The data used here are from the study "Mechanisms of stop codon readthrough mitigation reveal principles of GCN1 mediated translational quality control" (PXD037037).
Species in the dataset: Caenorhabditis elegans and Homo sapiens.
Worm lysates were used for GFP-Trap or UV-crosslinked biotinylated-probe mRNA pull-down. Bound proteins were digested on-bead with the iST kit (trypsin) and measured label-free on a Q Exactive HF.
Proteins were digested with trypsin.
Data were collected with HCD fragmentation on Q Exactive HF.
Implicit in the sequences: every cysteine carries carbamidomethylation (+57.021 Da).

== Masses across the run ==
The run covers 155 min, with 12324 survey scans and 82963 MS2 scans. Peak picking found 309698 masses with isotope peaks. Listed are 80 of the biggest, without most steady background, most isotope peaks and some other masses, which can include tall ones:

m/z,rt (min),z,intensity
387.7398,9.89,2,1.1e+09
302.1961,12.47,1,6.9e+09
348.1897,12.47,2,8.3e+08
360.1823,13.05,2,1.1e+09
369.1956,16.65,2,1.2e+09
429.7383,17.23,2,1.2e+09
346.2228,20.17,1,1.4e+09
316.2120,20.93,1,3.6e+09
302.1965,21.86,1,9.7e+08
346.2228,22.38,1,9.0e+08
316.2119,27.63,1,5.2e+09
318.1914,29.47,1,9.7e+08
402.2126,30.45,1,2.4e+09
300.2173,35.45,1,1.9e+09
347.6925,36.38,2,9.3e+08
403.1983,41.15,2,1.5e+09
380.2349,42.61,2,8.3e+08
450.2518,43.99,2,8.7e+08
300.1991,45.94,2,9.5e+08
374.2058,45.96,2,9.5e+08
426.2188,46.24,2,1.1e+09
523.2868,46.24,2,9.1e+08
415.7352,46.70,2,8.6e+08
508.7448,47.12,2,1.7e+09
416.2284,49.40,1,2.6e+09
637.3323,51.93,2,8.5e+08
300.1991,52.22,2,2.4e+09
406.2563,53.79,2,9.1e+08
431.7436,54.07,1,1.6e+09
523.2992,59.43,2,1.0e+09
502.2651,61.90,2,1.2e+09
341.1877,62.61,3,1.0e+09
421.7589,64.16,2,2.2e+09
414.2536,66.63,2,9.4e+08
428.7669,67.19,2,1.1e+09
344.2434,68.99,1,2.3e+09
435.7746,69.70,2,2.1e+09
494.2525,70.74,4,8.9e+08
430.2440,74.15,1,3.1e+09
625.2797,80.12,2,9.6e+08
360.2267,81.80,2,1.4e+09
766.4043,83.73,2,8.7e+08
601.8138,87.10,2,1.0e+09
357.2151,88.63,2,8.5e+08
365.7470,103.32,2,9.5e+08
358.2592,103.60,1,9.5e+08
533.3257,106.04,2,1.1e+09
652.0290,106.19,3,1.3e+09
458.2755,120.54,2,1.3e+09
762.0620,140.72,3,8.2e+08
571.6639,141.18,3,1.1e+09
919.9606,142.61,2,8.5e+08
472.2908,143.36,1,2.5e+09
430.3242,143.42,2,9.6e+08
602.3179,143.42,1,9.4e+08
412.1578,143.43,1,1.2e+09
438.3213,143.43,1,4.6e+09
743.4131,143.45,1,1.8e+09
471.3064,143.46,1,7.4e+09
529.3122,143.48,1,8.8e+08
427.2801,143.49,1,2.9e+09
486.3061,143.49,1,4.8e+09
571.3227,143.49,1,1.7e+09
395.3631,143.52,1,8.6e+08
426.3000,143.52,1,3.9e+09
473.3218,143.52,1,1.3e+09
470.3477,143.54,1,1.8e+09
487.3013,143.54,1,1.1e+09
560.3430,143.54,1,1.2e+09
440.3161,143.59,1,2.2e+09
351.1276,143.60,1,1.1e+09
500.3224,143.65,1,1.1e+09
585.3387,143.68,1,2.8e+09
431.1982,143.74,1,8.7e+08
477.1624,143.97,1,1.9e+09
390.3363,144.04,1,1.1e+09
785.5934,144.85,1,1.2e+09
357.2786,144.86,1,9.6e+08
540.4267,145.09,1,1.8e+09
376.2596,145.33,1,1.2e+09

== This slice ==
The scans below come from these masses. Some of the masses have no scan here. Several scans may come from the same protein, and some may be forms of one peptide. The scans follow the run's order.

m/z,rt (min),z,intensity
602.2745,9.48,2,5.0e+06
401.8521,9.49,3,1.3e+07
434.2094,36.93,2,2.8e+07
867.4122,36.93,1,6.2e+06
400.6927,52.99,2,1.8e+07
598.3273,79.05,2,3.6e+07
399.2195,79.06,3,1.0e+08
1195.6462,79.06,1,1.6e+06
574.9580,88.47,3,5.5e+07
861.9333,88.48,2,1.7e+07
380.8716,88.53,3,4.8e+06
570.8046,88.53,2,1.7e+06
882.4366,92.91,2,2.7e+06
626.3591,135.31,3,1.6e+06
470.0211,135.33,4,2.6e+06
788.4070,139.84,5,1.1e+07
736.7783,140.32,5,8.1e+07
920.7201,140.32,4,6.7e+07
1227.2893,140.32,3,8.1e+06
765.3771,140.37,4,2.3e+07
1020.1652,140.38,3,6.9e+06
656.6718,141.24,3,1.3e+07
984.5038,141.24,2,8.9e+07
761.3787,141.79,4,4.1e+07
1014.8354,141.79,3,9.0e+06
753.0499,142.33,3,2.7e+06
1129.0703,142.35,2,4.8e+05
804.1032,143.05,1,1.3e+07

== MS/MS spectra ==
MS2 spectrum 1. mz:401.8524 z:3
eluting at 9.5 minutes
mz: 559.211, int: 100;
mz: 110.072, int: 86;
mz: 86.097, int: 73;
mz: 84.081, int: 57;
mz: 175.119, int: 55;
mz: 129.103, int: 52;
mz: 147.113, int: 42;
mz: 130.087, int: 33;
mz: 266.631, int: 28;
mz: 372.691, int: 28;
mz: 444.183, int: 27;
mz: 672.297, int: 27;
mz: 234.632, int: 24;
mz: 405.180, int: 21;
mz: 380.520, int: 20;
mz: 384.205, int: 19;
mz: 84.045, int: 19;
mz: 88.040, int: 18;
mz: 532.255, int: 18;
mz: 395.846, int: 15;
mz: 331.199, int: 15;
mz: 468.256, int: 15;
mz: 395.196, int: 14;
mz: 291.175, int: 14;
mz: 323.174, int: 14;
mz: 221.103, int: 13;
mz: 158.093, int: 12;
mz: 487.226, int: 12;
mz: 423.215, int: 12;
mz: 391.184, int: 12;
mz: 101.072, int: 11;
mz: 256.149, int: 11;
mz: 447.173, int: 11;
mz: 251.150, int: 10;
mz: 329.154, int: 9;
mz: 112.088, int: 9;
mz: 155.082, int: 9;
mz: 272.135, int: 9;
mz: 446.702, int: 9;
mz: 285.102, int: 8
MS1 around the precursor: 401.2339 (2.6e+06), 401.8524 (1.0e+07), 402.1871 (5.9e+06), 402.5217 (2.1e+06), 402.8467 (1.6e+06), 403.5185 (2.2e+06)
First choice: RDGDDLHM[Oxidation]TK
Probability: 0.99
Next best: nothing close
Source protein: DNaJ domain (Prokaryotic heat shock protein) (dnj-19, O16303)
Annotated peaks: 147.113 -> y1 | 395.196 -> y3 | 532.255 -> y4 | 266.631 -> y4^2 | 323.174 -> y5^2 | 272.135 -> b2 | 329.154 -> b3 | 444.183 -> b4 | 559.211 -> b5 | 672.297 -> b6 | 405.180 -> b7^2 | 129.103 -> y1-H2O | 130.087 -> y1-NH3 | 331.199 -> y3-CH4SO | 468.256 -> y4-CH4SO | 234.632 -> y4-CH4SO^2 | 291.175 -> y5-CH4SO^2 | 380.520 -> p-CH4SO^3 | 395.846 -> p-H2O^3 | 251.150 -> internal LH | 285.102 -> internal HM[Oxidation] | 84.081 -> imm(K-NH3) | 86.097 -> imm(L/I) | 88.040 -> imm(D) | 110.072 -> imm(H) | 112.088 -> imm(R-NH3)

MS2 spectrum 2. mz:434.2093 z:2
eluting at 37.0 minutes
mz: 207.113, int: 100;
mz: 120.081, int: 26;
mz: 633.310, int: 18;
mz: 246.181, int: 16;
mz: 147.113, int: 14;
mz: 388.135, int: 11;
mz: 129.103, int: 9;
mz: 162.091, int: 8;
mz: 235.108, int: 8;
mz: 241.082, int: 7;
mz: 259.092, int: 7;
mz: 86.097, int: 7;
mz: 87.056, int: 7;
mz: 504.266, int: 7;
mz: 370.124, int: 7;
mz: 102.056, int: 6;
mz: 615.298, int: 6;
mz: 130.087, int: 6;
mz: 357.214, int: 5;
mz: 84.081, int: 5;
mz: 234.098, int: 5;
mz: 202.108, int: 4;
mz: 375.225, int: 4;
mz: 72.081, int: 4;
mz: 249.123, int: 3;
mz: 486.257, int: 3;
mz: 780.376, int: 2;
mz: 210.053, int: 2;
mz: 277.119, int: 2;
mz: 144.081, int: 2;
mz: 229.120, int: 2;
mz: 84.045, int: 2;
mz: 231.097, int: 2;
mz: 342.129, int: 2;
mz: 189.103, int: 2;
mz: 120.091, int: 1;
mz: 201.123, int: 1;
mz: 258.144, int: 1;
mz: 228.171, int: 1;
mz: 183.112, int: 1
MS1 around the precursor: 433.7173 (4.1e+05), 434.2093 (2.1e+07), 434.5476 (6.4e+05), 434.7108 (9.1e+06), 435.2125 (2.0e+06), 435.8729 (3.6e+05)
First choice: SFEEEVK
Probability: 0.98
Next best: nothing close
Source protein: Peptidase M24 domain-containing protein (CELE_W08E12.7, Q9N5B3)
Annotated peaks: 147.113 -> y1 | 246.181 -> y2 | 375.225 -> y3 | 504.266 -> y4 | 633.310 -> y5 | 780.376 -> y6 | 235.108 -> b2 | 129.103 -> y1-H2O | 130.087 -> y1-NH3 | 228.171 -> y2-H2O | 357.214 -> y3-H2O | 486.257 -> y4-H2O | 615.298 -> y5-H2O | 207.113 -> a2 | 201.123 -> internal EV-CO | 229.120 -> internal EV | 231.097 -> internal EE-CO | 241.082 -> internal EE-H2O | 249.123 -> internal FE-CO | 259.092 -> internal EE | 277.119 -> internal FE | 370.124 -> internal EEE-H2O | 388.135 -> internal EEE | 72.081 -> imm(V) | 84.045 -> imm(E-H2O) | 84.081 -> imm(K-NH3) | 102.056 -> imm(E) | 120.081 -> imm(F)

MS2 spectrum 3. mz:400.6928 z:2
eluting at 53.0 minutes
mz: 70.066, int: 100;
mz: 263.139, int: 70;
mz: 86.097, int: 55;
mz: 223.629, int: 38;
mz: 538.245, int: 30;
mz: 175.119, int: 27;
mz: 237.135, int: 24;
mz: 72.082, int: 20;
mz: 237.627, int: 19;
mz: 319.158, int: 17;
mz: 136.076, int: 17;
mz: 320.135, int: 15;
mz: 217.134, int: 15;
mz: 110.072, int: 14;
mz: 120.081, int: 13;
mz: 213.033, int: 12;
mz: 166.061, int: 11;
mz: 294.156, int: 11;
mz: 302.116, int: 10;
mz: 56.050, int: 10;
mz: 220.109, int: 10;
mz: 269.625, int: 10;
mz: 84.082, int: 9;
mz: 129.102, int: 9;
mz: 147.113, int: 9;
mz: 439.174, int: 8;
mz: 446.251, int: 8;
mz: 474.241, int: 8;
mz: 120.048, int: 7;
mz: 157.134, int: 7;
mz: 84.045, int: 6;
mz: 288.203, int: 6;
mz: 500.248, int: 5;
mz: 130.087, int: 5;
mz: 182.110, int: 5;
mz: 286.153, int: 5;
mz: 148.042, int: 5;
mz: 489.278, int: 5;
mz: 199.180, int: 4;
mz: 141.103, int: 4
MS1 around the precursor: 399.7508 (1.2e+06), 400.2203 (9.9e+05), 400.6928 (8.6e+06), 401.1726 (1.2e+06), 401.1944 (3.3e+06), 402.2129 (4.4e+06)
First choice: VHGPM[Oxidation]PF
Probability: 0.70
Next best: VHGP[Oxidation]MPF (0.05); something unlisted (0.25)
Too few site-determining ions to place the modification firmly.
Source protein: Peptidase M24 domain-containing protein (CELE_W08E12.7, Q9N5B3), if the peptide is right
Annotated peaks under the best match: 263.139 -> y2 | 237.135 -> b2 | 294.156 -> b3 | 538.245 -> b5 | 269.625 -> b5^2 | 500.248 -> y5-CH4SO | 302.116 -> internal GPM[Oxidation] | 439.174 -> internal HGPM[Oxidation] | 70.066 -> imm(P) | 72.082 -> imm(V) | 110.072 -> imm(H) | 120.081 -> imm(F)

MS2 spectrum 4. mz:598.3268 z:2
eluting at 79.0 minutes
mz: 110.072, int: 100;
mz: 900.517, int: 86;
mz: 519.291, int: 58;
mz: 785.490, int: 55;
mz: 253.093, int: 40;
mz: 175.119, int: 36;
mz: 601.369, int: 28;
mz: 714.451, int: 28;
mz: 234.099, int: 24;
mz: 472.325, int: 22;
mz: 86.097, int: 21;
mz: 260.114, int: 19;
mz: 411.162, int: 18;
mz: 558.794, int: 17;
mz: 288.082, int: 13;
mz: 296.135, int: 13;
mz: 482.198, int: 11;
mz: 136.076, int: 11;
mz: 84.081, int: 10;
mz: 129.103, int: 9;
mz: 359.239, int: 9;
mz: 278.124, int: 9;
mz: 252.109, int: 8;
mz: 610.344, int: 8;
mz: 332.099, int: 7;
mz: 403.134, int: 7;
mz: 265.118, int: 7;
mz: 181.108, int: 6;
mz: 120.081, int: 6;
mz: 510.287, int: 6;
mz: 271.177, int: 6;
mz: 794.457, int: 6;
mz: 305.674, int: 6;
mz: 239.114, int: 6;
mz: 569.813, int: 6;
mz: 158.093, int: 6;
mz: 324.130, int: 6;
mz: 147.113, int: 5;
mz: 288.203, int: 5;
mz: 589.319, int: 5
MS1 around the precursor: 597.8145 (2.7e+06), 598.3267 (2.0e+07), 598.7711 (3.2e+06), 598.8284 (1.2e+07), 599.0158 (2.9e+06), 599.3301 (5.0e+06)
First choice: GTHDALEIAIR
Probability: 0.99
Next best: nothing close
Source protein: Peptidase M24 domain-containing protein (CELE_W08E12.7, Q9N5B3)
Annotated peaks: 175.119 -> y1 | 288.203 -> y2 | 359.239 -> y3 | 472.325 -> y4 | 601.369 -> y5 | 714.451 -> y6 | 785.490 -> y7 | 900.517 -> y8 | 519.291 -> y9^2 | 569.813 -> y10^2 | 296.135 -> b3 | 411.162 -> b4 | 482.198 -> b5 | 158.093 -> y1-NH3 | 271.177 -> y2-NH3 | 510.287 -> y9-H2O^2 | 278.124 -> b3-H2O | 589.319 -> p-H2O^2 | 239.114 -> internal TH | 253.093 -> internal HD | 324.130 -> internal HDA | 86.097 -> imm(L/I) | 110.072 -> imm(H)

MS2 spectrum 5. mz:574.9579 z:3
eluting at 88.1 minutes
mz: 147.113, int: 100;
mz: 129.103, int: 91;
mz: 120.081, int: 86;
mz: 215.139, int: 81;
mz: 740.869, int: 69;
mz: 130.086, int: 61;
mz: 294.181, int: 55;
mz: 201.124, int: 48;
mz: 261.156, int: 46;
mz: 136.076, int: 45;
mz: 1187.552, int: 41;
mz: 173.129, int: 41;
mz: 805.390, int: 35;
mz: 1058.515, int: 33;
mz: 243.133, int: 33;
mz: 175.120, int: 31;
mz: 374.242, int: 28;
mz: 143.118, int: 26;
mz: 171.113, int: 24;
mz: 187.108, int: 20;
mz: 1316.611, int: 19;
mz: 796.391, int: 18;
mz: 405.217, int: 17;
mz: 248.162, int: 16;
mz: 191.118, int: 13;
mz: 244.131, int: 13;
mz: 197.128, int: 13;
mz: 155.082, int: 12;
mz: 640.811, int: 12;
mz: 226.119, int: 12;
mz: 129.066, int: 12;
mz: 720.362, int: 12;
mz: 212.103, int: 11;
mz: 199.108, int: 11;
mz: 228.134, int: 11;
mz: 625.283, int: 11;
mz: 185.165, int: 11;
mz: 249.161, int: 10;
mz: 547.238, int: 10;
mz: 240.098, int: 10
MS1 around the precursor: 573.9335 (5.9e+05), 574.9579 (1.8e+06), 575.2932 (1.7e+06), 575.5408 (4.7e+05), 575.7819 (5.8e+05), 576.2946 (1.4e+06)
First choice: IESLEQRELSDEFK
Probability: 0.90
Next best: nothing close
Source protein: Vitellogenin-5 (vit-5, P06125)
Annotated peaks: 147.113 -> y1 | 294.181 -> y2 | 625.283 -> y5 | 640.811 -> y10^2 | 740.869 -> y12^2 | 805.390 -> y13^2 | 243.133 -> b2 | 129.103 -> y1-H2O | 130.086 -> y1-NH3 | 405.217 -> y3-H2O | 720.362 -> y6-H2O | 796.391 -> y13-H2O^2 | 215.139 -> a2 | 173.129 -> internal SL-CO | 201.124 -> internal SL | 120.081 -> imm(F)

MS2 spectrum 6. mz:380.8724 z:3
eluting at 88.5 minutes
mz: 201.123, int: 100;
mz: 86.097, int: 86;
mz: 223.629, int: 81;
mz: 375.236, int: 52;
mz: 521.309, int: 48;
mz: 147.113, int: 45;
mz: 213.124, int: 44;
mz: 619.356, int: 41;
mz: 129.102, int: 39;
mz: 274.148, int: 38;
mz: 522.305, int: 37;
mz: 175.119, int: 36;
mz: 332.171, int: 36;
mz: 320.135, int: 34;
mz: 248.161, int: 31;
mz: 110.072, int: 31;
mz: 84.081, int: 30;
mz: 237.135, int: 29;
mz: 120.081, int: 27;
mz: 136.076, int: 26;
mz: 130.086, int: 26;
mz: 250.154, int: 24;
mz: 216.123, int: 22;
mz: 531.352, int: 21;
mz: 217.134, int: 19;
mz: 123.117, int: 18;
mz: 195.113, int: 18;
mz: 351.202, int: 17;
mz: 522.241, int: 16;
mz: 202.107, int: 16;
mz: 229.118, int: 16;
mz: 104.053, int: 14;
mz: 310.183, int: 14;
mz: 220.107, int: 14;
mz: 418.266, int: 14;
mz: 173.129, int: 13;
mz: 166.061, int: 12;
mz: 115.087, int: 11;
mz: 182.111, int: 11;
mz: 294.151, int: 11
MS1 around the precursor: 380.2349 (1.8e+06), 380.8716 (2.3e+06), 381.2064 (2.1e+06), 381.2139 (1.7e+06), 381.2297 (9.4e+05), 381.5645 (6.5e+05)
First choice: VHGPMPFSLR
Probability: 0.99
Next best: nothing close
Source protein: Peptidase M24 domain-containing protein (CELE_W08E12.7, Q9N5B3)
Annotated peaks: 175.119 -> y1 | 375.236 -> y3 | 522.305 -> y4 | 619.356 -> y5 | 310.183 -> y5^2 | 237.135 -> b2 | 86.097 -> imm(L/I) | 104.053 -> imm(M) | 110.072 -> imm(H) | 120.081 -> imm(F)

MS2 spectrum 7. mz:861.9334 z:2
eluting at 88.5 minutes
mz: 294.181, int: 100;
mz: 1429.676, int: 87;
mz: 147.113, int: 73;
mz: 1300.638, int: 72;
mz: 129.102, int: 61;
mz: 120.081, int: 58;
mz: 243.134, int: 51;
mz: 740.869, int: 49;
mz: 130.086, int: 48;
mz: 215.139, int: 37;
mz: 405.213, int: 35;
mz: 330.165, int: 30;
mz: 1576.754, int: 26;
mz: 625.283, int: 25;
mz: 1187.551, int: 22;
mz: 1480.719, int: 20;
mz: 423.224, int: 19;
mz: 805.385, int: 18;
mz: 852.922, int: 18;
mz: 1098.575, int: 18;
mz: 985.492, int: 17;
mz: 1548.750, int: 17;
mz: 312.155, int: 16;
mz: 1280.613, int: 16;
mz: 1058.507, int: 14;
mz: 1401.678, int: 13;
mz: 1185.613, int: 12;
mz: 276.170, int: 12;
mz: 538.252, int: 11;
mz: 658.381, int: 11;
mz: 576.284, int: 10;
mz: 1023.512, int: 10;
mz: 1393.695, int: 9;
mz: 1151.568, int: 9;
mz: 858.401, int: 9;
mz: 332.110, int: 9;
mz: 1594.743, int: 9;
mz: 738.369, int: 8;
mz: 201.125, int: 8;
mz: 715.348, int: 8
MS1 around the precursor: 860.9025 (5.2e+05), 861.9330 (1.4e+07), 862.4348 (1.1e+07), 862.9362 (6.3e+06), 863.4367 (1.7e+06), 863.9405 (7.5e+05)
Same neutral mass as scan 5, at another charge and at about the same time. The peaks in common include scan 5's b2, y1, y2, y5, y12^2 and y13^2.
First choice: IESLEQRELSDEFK
Probability: 0.99
Next best: nothing close
Source protein: Vitellogenin-5 (vit-5, P06125)
Annotated peaks: 147.113 -> y1 | 294.181 -> y2 | 423.224 -> y3 | 538.252 -> y4 | 625.283 -> y5 | 738.369 -> y6 | 1023.512 -> y8 | 1151.568 -> y9 | 576.284 -> y9^2 | 1280.613 -> y10 | 1393.695 -> y11 | 1480.719 -> y12 | 740.869 -> y12^2 | 805.385 -> y13^2 | 243.134 -> b2 | 330.165 -> b3 | 985.492 -> b8 | 1098.575 -> b9 | 1185.613 -> b10 | 1300.638 -> b11 | 1429.676 -> b12 | 715.348 -> b12^2 | 1576.754 -> b13 | 129.102 -> y1-H2O | 130.086 -> y1-NH3 | 276.170 -> y2-H2O | 405.213 -> y3-H2O | 312.155 -> b3-H2O | 215.139 -> a2 | 1401.678 -> a12 | 1548.750 -> a13 | 852.922 -> p-H2O^2 | 201.125 -> internal SL | 332.110 -> internal SDE | 120.081 -> imm(F)

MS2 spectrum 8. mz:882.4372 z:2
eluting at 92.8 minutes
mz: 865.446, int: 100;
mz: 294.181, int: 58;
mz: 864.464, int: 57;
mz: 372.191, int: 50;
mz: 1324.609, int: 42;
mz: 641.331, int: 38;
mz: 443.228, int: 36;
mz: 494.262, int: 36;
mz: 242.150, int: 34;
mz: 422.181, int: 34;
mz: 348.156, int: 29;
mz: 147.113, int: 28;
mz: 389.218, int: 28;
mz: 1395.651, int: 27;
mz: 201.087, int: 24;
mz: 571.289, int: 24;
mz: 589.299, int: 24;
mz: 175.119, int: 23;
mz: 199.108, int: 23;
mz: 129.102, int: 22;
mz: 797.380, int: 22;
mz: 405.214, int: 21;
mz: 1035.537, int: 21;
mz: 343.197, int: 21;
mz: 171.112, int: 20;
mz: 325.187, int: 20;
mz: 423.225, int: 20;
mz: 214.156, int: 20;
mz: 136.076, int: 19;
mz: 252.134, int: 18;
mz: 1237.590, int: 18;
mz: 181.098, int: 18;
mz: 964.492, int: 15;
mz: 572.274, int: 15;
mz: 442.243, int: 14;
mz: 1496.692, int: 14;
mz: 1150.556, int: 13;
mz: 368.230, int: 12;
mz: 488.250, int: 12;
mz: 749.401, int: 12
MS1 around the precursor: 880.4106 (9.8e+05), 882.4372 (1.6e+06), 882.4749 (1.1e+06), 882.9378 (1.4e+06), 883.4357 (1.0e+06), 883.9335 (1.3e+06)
First choice: GLPTASSDASQTLISCR
Probability: 0.99
Next best: nothing close
Source protein: Vitellogenin-5 (vit-5, P06125)
Annotated peaks: 175.119 -> y1 | 422.181 -> y3 | 749.401 -> y6 | 964.492 -> y8 | 1035.537 -> y9 | 1150.556 -> y10 | 1237.590 -> y11 | 1324.609 -> y12 | 1395.651 -> y13 | 1496.692 -> y14 | 797.380 -> y15^2 | 171.112 -> b2 | 325.187 -> internal QTL-H2O | 343.197 -> internal QTL

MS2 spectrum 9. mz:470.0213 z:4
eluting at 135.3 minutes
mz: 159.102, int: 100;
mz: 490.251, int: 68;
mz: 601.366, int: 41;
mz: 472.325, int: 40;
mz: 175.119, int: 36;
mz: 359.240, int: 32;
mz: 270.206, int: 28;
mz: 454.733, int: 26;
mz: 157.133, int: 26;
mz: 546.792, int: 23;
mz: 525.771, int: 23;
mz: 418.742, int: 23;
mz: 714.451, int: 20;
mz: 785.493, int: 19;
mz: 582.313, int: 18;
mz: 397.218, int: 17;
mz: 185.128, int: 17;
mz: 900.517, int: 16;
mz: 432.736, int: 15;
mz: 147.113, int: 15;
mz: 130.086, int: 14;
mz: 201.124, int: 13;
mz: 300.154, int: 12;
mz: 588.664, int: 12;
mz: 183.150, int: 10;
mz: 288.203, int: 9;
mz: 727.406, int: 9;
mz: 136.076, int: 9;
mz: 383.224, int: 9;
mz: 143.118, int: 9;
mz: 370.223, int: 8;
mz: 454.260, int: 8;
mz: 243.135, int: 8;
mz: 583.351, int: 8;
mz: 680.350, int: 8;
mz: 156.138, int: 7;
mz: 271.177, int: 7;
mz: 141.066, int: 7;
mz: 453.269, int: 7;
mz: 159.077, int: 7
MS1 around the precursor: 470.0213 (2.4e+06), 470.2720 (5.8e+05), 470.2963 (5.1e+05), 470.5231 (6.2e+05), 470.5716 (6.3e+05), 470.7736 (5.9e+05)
Compared with scan 4, the neutral mass is about 681.42 Da heavier. Recurring here: that scan's y1, y2, y3, y4, y5, y6, y7 and y8.
First choice: LADLLRGTHDALEIAIR
Probability: 0.99
Next best: nothing close
Source protein: Peptidase M24 domain-containing protein (CELE_W08E12.7, Q9N5B3)
Annotated peaks: 175.119 -> y1 | 288.203 -> y2 | 359.240 -> y3 | 472.325 -> y4 | 601.366 -> y5 | 714.451 -> y6 | 785.493 -> y7 | 900.517 -> y8 | 588.664 -> y16^3 | 185.128 -> b2 | 300.154 -> b3 | 370.223 -> b7^2 | 546.792 -> b10^2 | 582.313 -> b11^2 | 271.177 -> y2-NH3 | 583.351 -> y5-H2O | 157.133 -> a2 | 141.066 -> internal GT-H2O | 159.077 -> internal GT | 243.135 -> internal LE

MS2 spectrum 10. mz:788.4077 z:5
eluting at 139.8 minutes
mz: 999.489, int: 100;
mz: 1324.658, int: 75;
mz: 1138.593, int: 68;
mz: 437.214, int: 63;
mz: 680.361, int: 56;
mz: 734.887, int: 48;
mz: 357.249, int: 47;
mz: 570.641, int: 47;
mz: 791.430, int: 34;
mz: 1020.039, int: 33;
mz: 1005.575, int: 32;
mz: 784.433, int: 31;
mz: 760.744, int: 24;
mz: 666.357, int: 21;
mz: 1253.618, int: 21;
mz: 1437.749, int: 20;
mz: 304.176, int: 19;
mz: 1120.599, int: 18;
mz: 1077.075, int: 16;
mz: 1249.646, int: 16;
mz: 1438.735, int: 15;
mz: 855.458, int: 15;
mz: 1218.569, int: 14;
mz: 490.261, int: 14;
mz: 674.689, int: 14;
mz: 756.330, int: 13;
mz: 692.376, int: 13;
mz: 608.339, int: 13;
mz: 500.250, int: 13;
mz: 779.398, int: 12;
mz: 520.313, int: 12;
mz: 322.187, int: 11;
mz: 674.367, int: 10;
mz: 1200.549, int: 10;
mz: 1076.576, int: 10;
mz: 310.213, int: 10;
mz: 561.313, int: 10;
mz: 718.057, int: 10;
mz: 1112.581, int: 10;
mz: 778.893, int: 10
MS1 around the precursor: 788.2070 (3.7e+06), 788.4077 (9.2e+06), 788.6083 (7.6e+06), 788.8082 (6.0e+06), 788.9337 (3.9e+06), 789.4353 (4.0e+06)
First choice: TRLQAVDDRYIHLQLTDIQYSASHIPQSEQWPK selected as M+1
Probability: 0.90
Next best: nothing close
Source protein: Vitellogenin-5 (vit-5, P06125)
Annotated peaks: 999.489 -> y8 | 500.250 -> y8^2 | 1112.581 -> y9 | 1249.646 -> y10 | 784.433 -> b7 | 666.357 -> b11^2 | 734.887 -> b12^2 | 490.261 -> b12^3 | 791.430 -> b13^2 | 855.458 -> b14^2 | 570.641 -> b14^3 | 608.339 -> b15^3 | 1020.039 -> b17^2 | 680.361 -> b17^3 | 1076.576 -> b18^2 | 718.057 -> b18^3 | 760.744 -> b19^3 | 756.330 -> internal PQSEQW | 1077.075 -> b18^2 13C

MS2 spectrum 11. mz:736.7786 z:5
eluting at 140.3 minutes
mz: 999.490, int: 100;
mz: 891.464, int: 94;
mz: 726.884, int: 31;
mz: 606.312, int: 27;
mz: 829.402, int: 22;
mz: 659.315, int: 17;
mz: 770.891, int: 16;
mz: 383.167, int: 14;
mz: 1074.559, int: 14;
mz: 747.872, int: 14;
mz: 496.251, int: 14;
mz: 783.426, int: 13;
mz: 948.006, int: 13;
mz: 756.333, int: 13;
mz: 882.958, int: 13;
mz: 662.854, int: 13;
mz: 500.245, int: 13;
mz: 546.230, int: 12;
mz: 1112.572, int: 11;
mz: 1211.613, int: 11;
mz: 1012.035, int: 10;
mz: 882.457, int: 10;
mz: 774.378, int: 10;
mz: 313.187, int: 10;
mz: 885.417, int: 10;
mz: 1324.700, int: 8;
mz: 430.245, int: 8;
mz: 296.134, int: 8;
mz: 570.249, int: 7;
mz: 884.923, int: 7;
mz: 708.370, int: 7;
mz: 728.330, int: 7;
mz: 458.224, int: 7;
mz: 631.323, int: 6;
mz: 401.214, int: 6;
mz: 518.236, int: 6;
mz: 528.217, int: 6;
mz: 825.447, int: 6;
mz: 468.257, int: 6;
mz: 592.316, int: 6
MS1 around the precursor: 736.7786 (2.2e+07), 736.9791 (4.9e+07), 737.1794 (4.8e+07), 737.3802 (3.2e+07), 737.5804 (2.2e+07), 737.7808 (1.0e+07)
First choice: LQAVDDRYIHLQLTDIQYSASHIPQSEQWPK
Probability: 0.90
Next best: nothing close
Source protein: Vitellogenin-5 (vit-5, P06125)
Annotated peaks: 430.245 -> y3 | 774.378 -> y6 | 999.490 -> y8 | 500.245 -> y8^2 | 1112.572 -> y9 | 747.872 -> y13^2 | 829.402 -> y14^2 | 313.187 -> b3 | 1074.559 -> b9 | 1211.613 -> b10 | 606.312 -> b10^2 | 1324.700 -> b11 | 662.854 -> b11^2 | 726.884 -> b12^2 | 783.426 -> b13^2 | 891.464 -> b15^2 | 948.006 -> b16^2 | 1012.035 -> b17^2 | 885.417 -> y7-NH3 | 884.923 -> y15-NH3^2 | 882.457 -> b15-H2O^2 | 882.958 -> b15-NH3^2 | 296.134 -> internal ASH | 383.167 -> internal SASH | 458.224 -> internal QLTD | 570.249 -> internal PQSEQ | 756.333 -> internal PQSEQW

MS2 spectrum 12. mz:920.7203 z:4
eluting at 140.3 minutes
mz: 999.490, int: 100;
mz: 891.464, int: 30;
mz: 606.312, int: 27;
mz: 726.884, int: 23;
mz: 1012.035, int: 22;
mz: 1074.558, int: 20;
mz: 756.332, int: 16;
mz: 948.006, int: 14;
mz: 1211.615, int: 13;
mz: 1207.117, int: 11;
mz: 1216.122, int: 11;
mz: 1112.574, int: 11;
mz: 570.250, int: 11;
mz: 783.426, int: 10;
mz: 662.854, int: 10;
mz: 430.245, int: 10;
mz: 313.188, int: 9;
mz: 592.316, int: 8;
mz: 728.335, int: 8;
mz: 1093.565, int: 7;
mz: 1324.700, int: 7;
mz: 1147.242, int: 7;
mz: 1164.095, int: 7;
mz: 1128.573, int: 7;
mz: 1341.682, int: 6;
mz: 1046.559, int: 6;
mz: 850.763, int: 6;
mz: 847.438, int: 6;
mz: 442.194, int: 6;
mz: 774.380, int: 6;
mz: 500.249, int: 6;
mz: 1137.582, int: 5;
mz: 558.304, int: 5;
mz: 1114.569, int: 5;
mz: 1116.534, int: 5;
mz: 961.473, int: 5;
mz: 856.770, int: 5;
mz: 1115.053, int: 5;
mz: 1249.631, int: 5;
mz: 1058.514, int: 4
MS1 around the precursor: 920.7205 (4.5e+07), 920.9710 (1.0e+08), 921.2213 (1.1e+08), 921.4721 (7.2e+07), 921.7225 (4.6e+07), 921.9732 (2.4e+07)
The same neutral mass as scan 11, in a different charge state and at about the same time. Recurring here: scan 11's b15^2, b16^2, b17^2, y3, y6, y8, y8^2 and y9.
First choice: LQAVDDRYIHLQLTDIQYSASHIPQSEQWPK
Probability: 0.99
Next best: nothing close
Source protein: Vitellogenin-5 (vit-5, P06125)
Annotated peaks: 430.245 -> y3 | 558.304 -> y4 | 774.380 -> y6 | 999.490 -> y8 | 500.249 -> y8^2 | 1112.574 -> y9 | 1249.631 -> y10 | 313.188 -> b3 | 961.473 -> b8 | 1074.558 -> b9 | 1211.615 -> b10 | 606.312 -> b10^2 | 1324.700 -> b11 | 662.854 -> b11^2 | 726.884 -> b12^2 | 783.426 -> b13^2 | 891.464 -> b15^2 | 948.006 -> b16^2 | 1012.035 -> b17^2 | 1093.565 -> b18^2 | 1216.122 -> b21^2 | 856.770 -> b22^3 | 1128.573 -> b19-NH3^2 | 1164.095 -> b20-NH3^2 | 1207.117 -> b21-H2O^2 | 1046.559 -> a9 | 442.194 -> internal PQSE | 570.250 -> internal PQSEQ | 756.332 -> internal PQSEQW

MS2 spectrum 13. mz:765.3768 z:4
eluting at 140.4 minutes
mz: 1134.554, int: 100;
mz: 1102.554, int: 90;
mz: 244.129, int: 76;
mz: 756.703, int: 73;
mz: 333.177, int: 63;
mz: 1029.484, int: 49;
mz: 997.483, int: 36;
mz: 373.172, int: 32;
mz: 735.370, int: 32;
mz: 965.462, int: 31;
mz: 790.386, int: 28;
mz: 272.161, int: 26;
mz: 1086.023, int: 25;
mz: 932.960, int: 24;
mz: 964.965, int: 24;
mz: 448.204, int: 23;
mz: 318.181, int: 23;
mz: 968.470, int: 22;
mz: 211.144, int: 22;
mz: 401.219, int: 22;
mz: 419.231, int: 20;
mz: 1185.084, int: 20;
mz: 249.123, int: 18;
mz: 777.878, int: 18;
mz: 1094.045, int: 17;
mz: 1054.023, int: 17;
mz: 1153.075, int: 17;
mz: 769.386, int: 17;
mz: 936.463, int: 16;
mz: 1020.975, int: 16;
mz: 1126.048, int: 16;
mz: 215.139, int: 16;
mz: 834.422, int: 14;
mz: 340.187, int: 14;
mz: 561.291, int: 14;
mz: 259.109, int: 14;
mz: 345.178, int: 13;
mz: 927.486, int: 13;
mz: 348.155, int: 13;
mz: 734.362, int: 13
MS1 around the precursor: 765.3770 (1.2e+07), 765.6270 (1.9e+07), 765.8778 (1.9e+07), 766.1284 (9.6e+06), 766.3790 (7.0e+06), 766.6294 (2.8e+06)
First choice: TAAEFGLTPIENM[Oxidation]LSHQLERNEIDGEK
Probability: 0.99
Next best: nothing close
Source protein: Peptidase M24 domain-containing protein (CELE_W08E12.7, Q9N5B3)
Annotated peaks: 333.177 -> y3 | 448.204 -> y4 | 561.291 -> y5 | 734.362 -> y12^2 | 777.878 -> y13^2 | 834.422 -> y14^2 | 964.965 -> y16^2 | 1029.484 -> y17^2 | 1086.023 -> y18^2 | 1134.554 -> y19^2 | 756.703 -> y19^3 | 244.129 -> b3 | 373.172 -> b4 | 1185.084 -> b21^2 | 790.386 -> b21^3 | 932.960 -> y16-CH4SO^2 | 997.483 -> y17-CH4SO^2 | 1020.975 -> y17-NH3^2 | 1054.023 -> y18-CH4SO^2 | 1102.554 -> y19-CH4SO^2 | 1126.048 -> y19-NH3^2 | 345.178 -> a4 | 211.144 -> internal PI | 215.139 -> internal LT | 272.161 -> internal GLT | 318.181 -> internal FGL | 340.187 -> internal PIE | 348.155 -> internal AEF | 419.231 -> internal FGLT | 965.462 -> y16^2 13C

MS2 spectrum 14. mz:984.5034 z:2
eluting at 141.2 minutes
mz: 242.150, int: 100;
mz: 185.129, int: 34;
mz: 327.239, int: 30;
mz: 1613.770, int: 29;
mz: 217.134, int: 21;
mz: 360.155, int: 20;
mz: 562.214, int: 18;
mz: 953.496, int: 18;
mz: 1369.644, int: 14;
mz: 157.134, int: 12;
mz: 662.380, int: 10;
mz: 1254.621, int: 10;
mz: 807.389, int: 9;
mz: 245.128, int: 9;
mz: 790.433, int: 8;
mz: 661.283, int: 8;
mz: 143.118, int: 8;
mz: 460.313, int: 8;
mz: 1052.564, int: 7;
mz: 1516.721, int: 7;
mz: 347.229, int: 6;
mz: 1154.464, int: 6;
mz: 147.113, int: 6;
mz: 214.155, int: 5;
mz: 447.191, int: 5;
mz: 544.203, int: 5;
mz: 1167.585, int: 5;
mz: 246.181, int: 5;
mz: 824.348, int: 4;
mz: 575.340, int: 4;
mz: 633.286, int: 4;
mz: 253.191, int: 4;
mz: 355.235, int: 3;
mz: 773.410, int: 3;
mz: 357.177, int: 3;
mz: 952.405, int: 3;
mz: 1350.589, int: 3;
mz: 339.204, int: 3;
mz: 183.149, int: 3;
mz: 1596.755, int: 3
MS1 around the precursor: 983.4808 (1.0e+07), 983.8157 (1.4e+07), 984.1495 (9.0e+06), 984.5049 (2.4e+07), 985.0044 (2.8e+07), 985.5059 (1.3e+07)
First choice: IAGLPFDSDVYQSDLTVK
Probability: 0.99
Next best: nothing close
Source protein: Peptidase M24 domain-containing protein (CELE_W08E12.7, Q9N5B3)
Annotated peaks: 147.113 -> y1 | 246.181 -> y2 | 347.229 -> y3 | 460.313 -> y4 | 575.340 -> y5 | 790.433 -> y7 | 953.496 -> y8 | 1052.564 -> y9 | 1167.585 -> y10 | 1254.621 -> y11 | 1369.644 -> y12 | 1516.721 -> y13 | 1613.770 -> y14 | 807.389 -> y14^2 | 185.129 -> b2 | 242.150 -> b3 | 355.235 -> b4 | 773.410 -> y7-NH3 | 1596.755 -> y14-NH3 | 157.134 -> a2 | 214.155 -> a3 | 327.239 -> a4 | 217.134 -> internal PF-CO | 245.128 -> internal PF | 339.204 -> internal AGLP | 360.155 -> internal PFD | 562.214 -> internal PFDSD | 661.283 -> internal PFDSDV

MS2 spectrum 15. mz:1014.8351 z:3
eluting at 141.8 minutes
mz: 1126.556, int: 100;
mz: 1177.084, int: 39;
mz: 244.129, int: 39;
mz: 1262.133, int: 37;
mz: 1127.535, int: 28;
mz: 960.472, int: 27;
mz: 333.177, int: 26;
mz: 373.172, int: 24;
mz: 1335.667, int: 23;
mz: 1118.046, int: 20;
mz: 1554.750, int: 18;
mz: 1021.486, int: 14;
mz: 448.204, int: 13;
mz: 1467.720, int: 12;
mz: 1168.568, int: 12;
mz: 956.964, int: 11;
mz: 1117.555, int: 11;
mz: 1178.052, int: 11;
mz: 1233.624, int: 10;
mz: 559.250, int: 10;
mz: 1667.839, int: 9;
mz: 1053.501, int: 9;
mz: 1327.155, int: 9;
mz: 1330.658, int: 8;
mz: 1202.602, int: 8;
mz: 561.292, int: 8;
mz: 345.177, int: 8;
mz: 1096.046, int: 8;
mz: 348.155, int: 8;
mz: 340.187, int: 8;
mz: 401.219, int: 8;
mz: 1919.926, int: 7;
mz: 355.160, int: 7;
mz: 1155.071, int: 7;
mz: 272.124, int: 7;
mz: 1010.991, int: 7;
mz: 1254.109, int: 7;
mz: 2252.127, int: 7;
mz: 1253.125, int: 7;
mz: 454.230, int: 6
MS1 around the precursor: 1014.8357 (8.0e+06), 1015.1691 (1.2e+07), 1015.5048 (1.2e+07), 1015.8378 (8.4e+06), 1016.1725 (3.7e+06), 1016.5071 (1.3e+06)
Against scan 13, the neutral mass is about 15.99 Da lighter. Recurring here: that scan's b3, b4, y3, y4 and y5. Shifted by that mass, divided by the ion's charge: that scan's b21^2 to 1177.084, y16^2 to 956.964, y17^2 to 1021.486, y19^2 to 1126.556.
First choice: TAAEFGLTPIENMLSHQLERNEIDGEK
Probability: 0.99
Next best: nothing close
Source protein: Peptidase M24 domain-containing protein (CELE_W08E12.7, Q9N5B3)
Annotated peaks: 333.177 -> y3 | 448.204 -> y4 | 561.292 -> y5 | 960.472 -> y8 | 1202.602 -> y10 | 1330.658 -> y11 | 1467.720 -> y12 | 1554.750 -> y13 | 1667.839 -> y14 | 956.964 -> y16^2 | 1021.486 -> y17^2 | 1126.556 -> y19^2 | 1233.624 -> y21^2 | 1262.133 -> y22^2 | 1335.667 -> y23^2 | 244.129 -> b3 | 373.172 -> b4 | 1177.084 -> b21^2 | 1117.555 -> y19-H2O^2 | 1118.046 -> y19-NH3^2 | 1253.125 -> y22-H2O^2 | 1327.155 -> y23-NH3^2 | 355.160 -> b4-H2O | 559.250 -> b6-H2O | 1168.568 -> b21-NH3^2 | 345.177 -> a4 | 272.124 -> internal AAE | 340.187 -> internal PIE | 348.155 -> internal AEF | 454.230 -> internal PIEN

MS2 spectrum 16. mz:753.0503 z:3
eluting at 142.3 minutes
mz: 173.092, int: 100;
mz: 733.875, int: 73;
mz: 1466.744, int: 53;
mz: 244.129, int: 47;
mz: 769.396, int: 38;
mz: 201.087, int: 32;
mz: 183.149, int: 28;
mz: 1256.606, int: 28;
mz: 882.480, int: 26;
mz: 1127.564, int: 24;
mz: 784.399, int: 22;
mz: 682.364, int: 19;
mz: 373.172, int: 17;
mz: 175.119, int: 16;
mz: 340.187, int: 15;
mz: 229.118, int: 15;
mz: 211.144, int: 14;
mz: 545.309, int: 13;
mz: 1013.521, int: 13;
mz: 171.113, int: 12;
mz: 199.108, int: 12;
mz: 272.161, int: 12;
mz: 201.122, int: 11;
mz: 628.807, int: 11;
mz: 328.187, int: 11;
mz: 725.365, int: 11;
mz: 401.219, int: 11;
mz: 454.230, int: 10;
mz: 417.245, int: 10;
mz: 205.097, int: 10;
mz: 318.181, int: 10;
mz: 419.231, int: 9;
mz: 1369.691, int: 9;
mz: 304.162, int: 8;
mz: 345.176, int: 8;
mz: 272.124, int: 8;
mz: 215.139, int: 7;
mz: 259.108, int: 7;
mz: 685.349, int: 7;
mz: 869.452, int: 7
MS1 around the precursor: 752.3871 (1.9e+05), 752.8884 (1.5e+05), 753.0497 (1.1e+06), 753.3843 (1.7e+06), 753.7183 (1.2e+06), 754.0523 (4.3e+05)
Against scan 15, the neutral mass is about 785.35 Da lighter. Shared peaks include that scan's b3 and b4. Shifted by that mass: that scan's y8 to 175.119 (y1 here), y10 to 417.245 (y3 here), y11 to 545.309 (y4 here), y12 to 682.364 (y5 here), y13 to 769.396 (y6 here).
First choice: TAAEFGLTPIENMLSHQLER
Probability: 0.99
Next best: nothing close
Source protein: Peptidase M24 domain-containing protein (CELE_W08E12.7, Q9N5B3)
Annotated peaks: 175.119 -> y1 | 304.162 -> y2 | 417.245 -> y3 | 545.309 -> y4 | 682.364 -> y5 | 769.396 -> y6 | 882.480 -> y7 | 1013.521 -> y8 | 1127.564 -> y9 | 1256.606 -> y10 | 628.807 -> y10^2 | 1369.691 -> y11 | 685.349 -> y11^2 | 1466.744 -> y12 | 733.875 -> y12^2 | 784.399 -> y13^2 | 869.452 -> y15^2 | 173.092 -> b2 | 244.129 -> b3 | 373.172 -> b4 | 725.365 -> y12-NH3^2 | 345.176 -> a4 | 171.113 -> internal GL | 183.149 -> internal PI-CO | 199.108 -> internal TP | 201.087 -> internal AE | 201.122 -> internal LS | 205.097 -> internal FG | 211.144 -> internal PI | 215.139 -> internal LT | 272.124 -> internal AAE | 272.161 -> internal GLT | 318.181 -> internal FGL | 340.187 -> internal PIE | 419.231 -> internal FGLT | 454.230 -> internal PIEN

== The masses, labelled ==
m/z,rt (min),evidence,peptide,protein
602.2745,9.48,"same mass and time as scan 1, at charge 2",RDGDDLHM[Oxidation]TK,dnj-19
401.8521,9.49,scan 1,RDGDDLHM[Oxidation]TK,dnj-19
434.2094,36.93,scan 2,SFEEEVK,Peptidase M24 domain-containing protein (Q9N5B3)
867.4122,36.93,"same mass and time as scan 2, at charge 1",SFEEEVK,Peptidase M24 domain-containing protein (Q9N5B3)
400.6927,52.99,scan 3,VHGPM[Oxidation]PF (uncertain),"Peptidase M24 domain-containing protein (Q9N5B3), if the peptide is right"
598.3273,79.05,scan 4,GTHDALEIAIR,Peptidase M24 domain-containing protein (Q9N5B3)
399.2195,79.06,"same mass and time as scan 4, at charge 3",GTHDALEIAIR,Peptidase M24 domain-containing protein (Q9N5B3)
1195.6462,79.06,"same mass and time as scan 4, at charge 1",GTHDALEIAIR,Peptidase M24 domain-containing protein (Q9N5B3)
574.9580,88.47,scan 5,IESLEQRELSDEFK,vit-5
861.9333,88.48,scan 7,IESLEQRELSDEFK,vit-5
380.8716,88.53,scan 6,VHGPMPFSLR,Peptidase M24 domain-containing protein (Q9N5B3)
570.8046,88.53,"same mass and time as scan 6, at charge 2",VHGPMPFSLR,Peptidase M24 domain-containing protein (Q9N5B3)
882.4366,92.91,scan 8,GLPTASSDASQTLISCR,vit-5
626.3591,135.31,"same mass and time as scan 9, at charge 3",LADLLRGTHDALEIAIR,Peptidase M24 domain-containing protein (Q9N5B3)
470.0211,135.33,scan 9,LADLLRGTHDALEIAIR,Peptidase M24 domain-containing protein (Q9N5B3)
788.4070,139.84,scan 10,TRLQAVDDRYIHLQLTDIQYSASHIPQSEQWPK selected as M+1,vit-5
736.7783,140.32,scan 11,LQAVDDRYIHLQLTDIQYSASHIPQSEQWPK,vit-5
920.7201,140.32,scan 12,LQAVDDRYIHLQLTDIQYSASHIPQSEQWPK,vit-5
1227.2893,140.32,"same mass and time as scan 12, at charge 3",LQAVDDRYIHLQLTDIQYSASHIPQSEQWPK,vit-5
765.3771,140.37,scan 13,TAAEFGLTPIENM[Oxidation]LSHQLERNEIDGEK,Peptidase M24 domain-containing protein (Q9N5B3)
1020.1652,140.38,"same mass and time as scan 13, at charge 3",TAAEFGLTPIENM[Oxidation]LSHQLERNEIDGEK,Peptidase M24 domain-containing protein (Q9N5B3)
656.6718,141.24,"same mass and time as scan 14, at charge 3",IAGLPFDSDVYQSDLTVK,Peptidase M24 domain-containing protein (Q9N5B3)
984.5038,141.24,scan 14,IAGLPFDSDVYQSDLTVK,Peptidase M24 domain-containing protein (Q9N5B3)
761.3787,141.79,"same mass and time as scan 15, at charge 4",TAAEFGLTPIENMLSHQLERNEIDGEK,Peptidase M24 domain-containing protein (Q9N5B3)
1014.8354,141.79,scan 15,TAAEFGLTPIENMLSHQLERNEIDGEK,Peptidase M24 domain-containing protein (Q9N5B3)
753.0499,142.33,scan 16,TAAEFGLTPIENMLSHQLER,Peptidase M24 domain-containing protein (Q9N5B3)
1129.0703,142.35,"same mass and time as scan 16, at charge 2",TAAEFGLTPIENMLSHQLER,Peptidase M24 domain-containing protein (Q9N5B3)
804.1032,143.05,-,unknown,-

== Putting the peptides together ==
- Scans 2, 4, 6, 9, 13, 14, 15 and 16: 7 peptides of Peptidase M24 domain-containing protein (CELE_W08E12.7, Q9N5B3). These scans cover residues 150-166, 184-210, 283-299 and 344-361 of its 391 residues. Scan 3 may belong here too.
- Scans 5, 7, 8, 10, 11 and 12: 4 peptides of Vitellogenin-5 (vit-5, P06125). These scans cover residues 41-104 of its 1603 residues.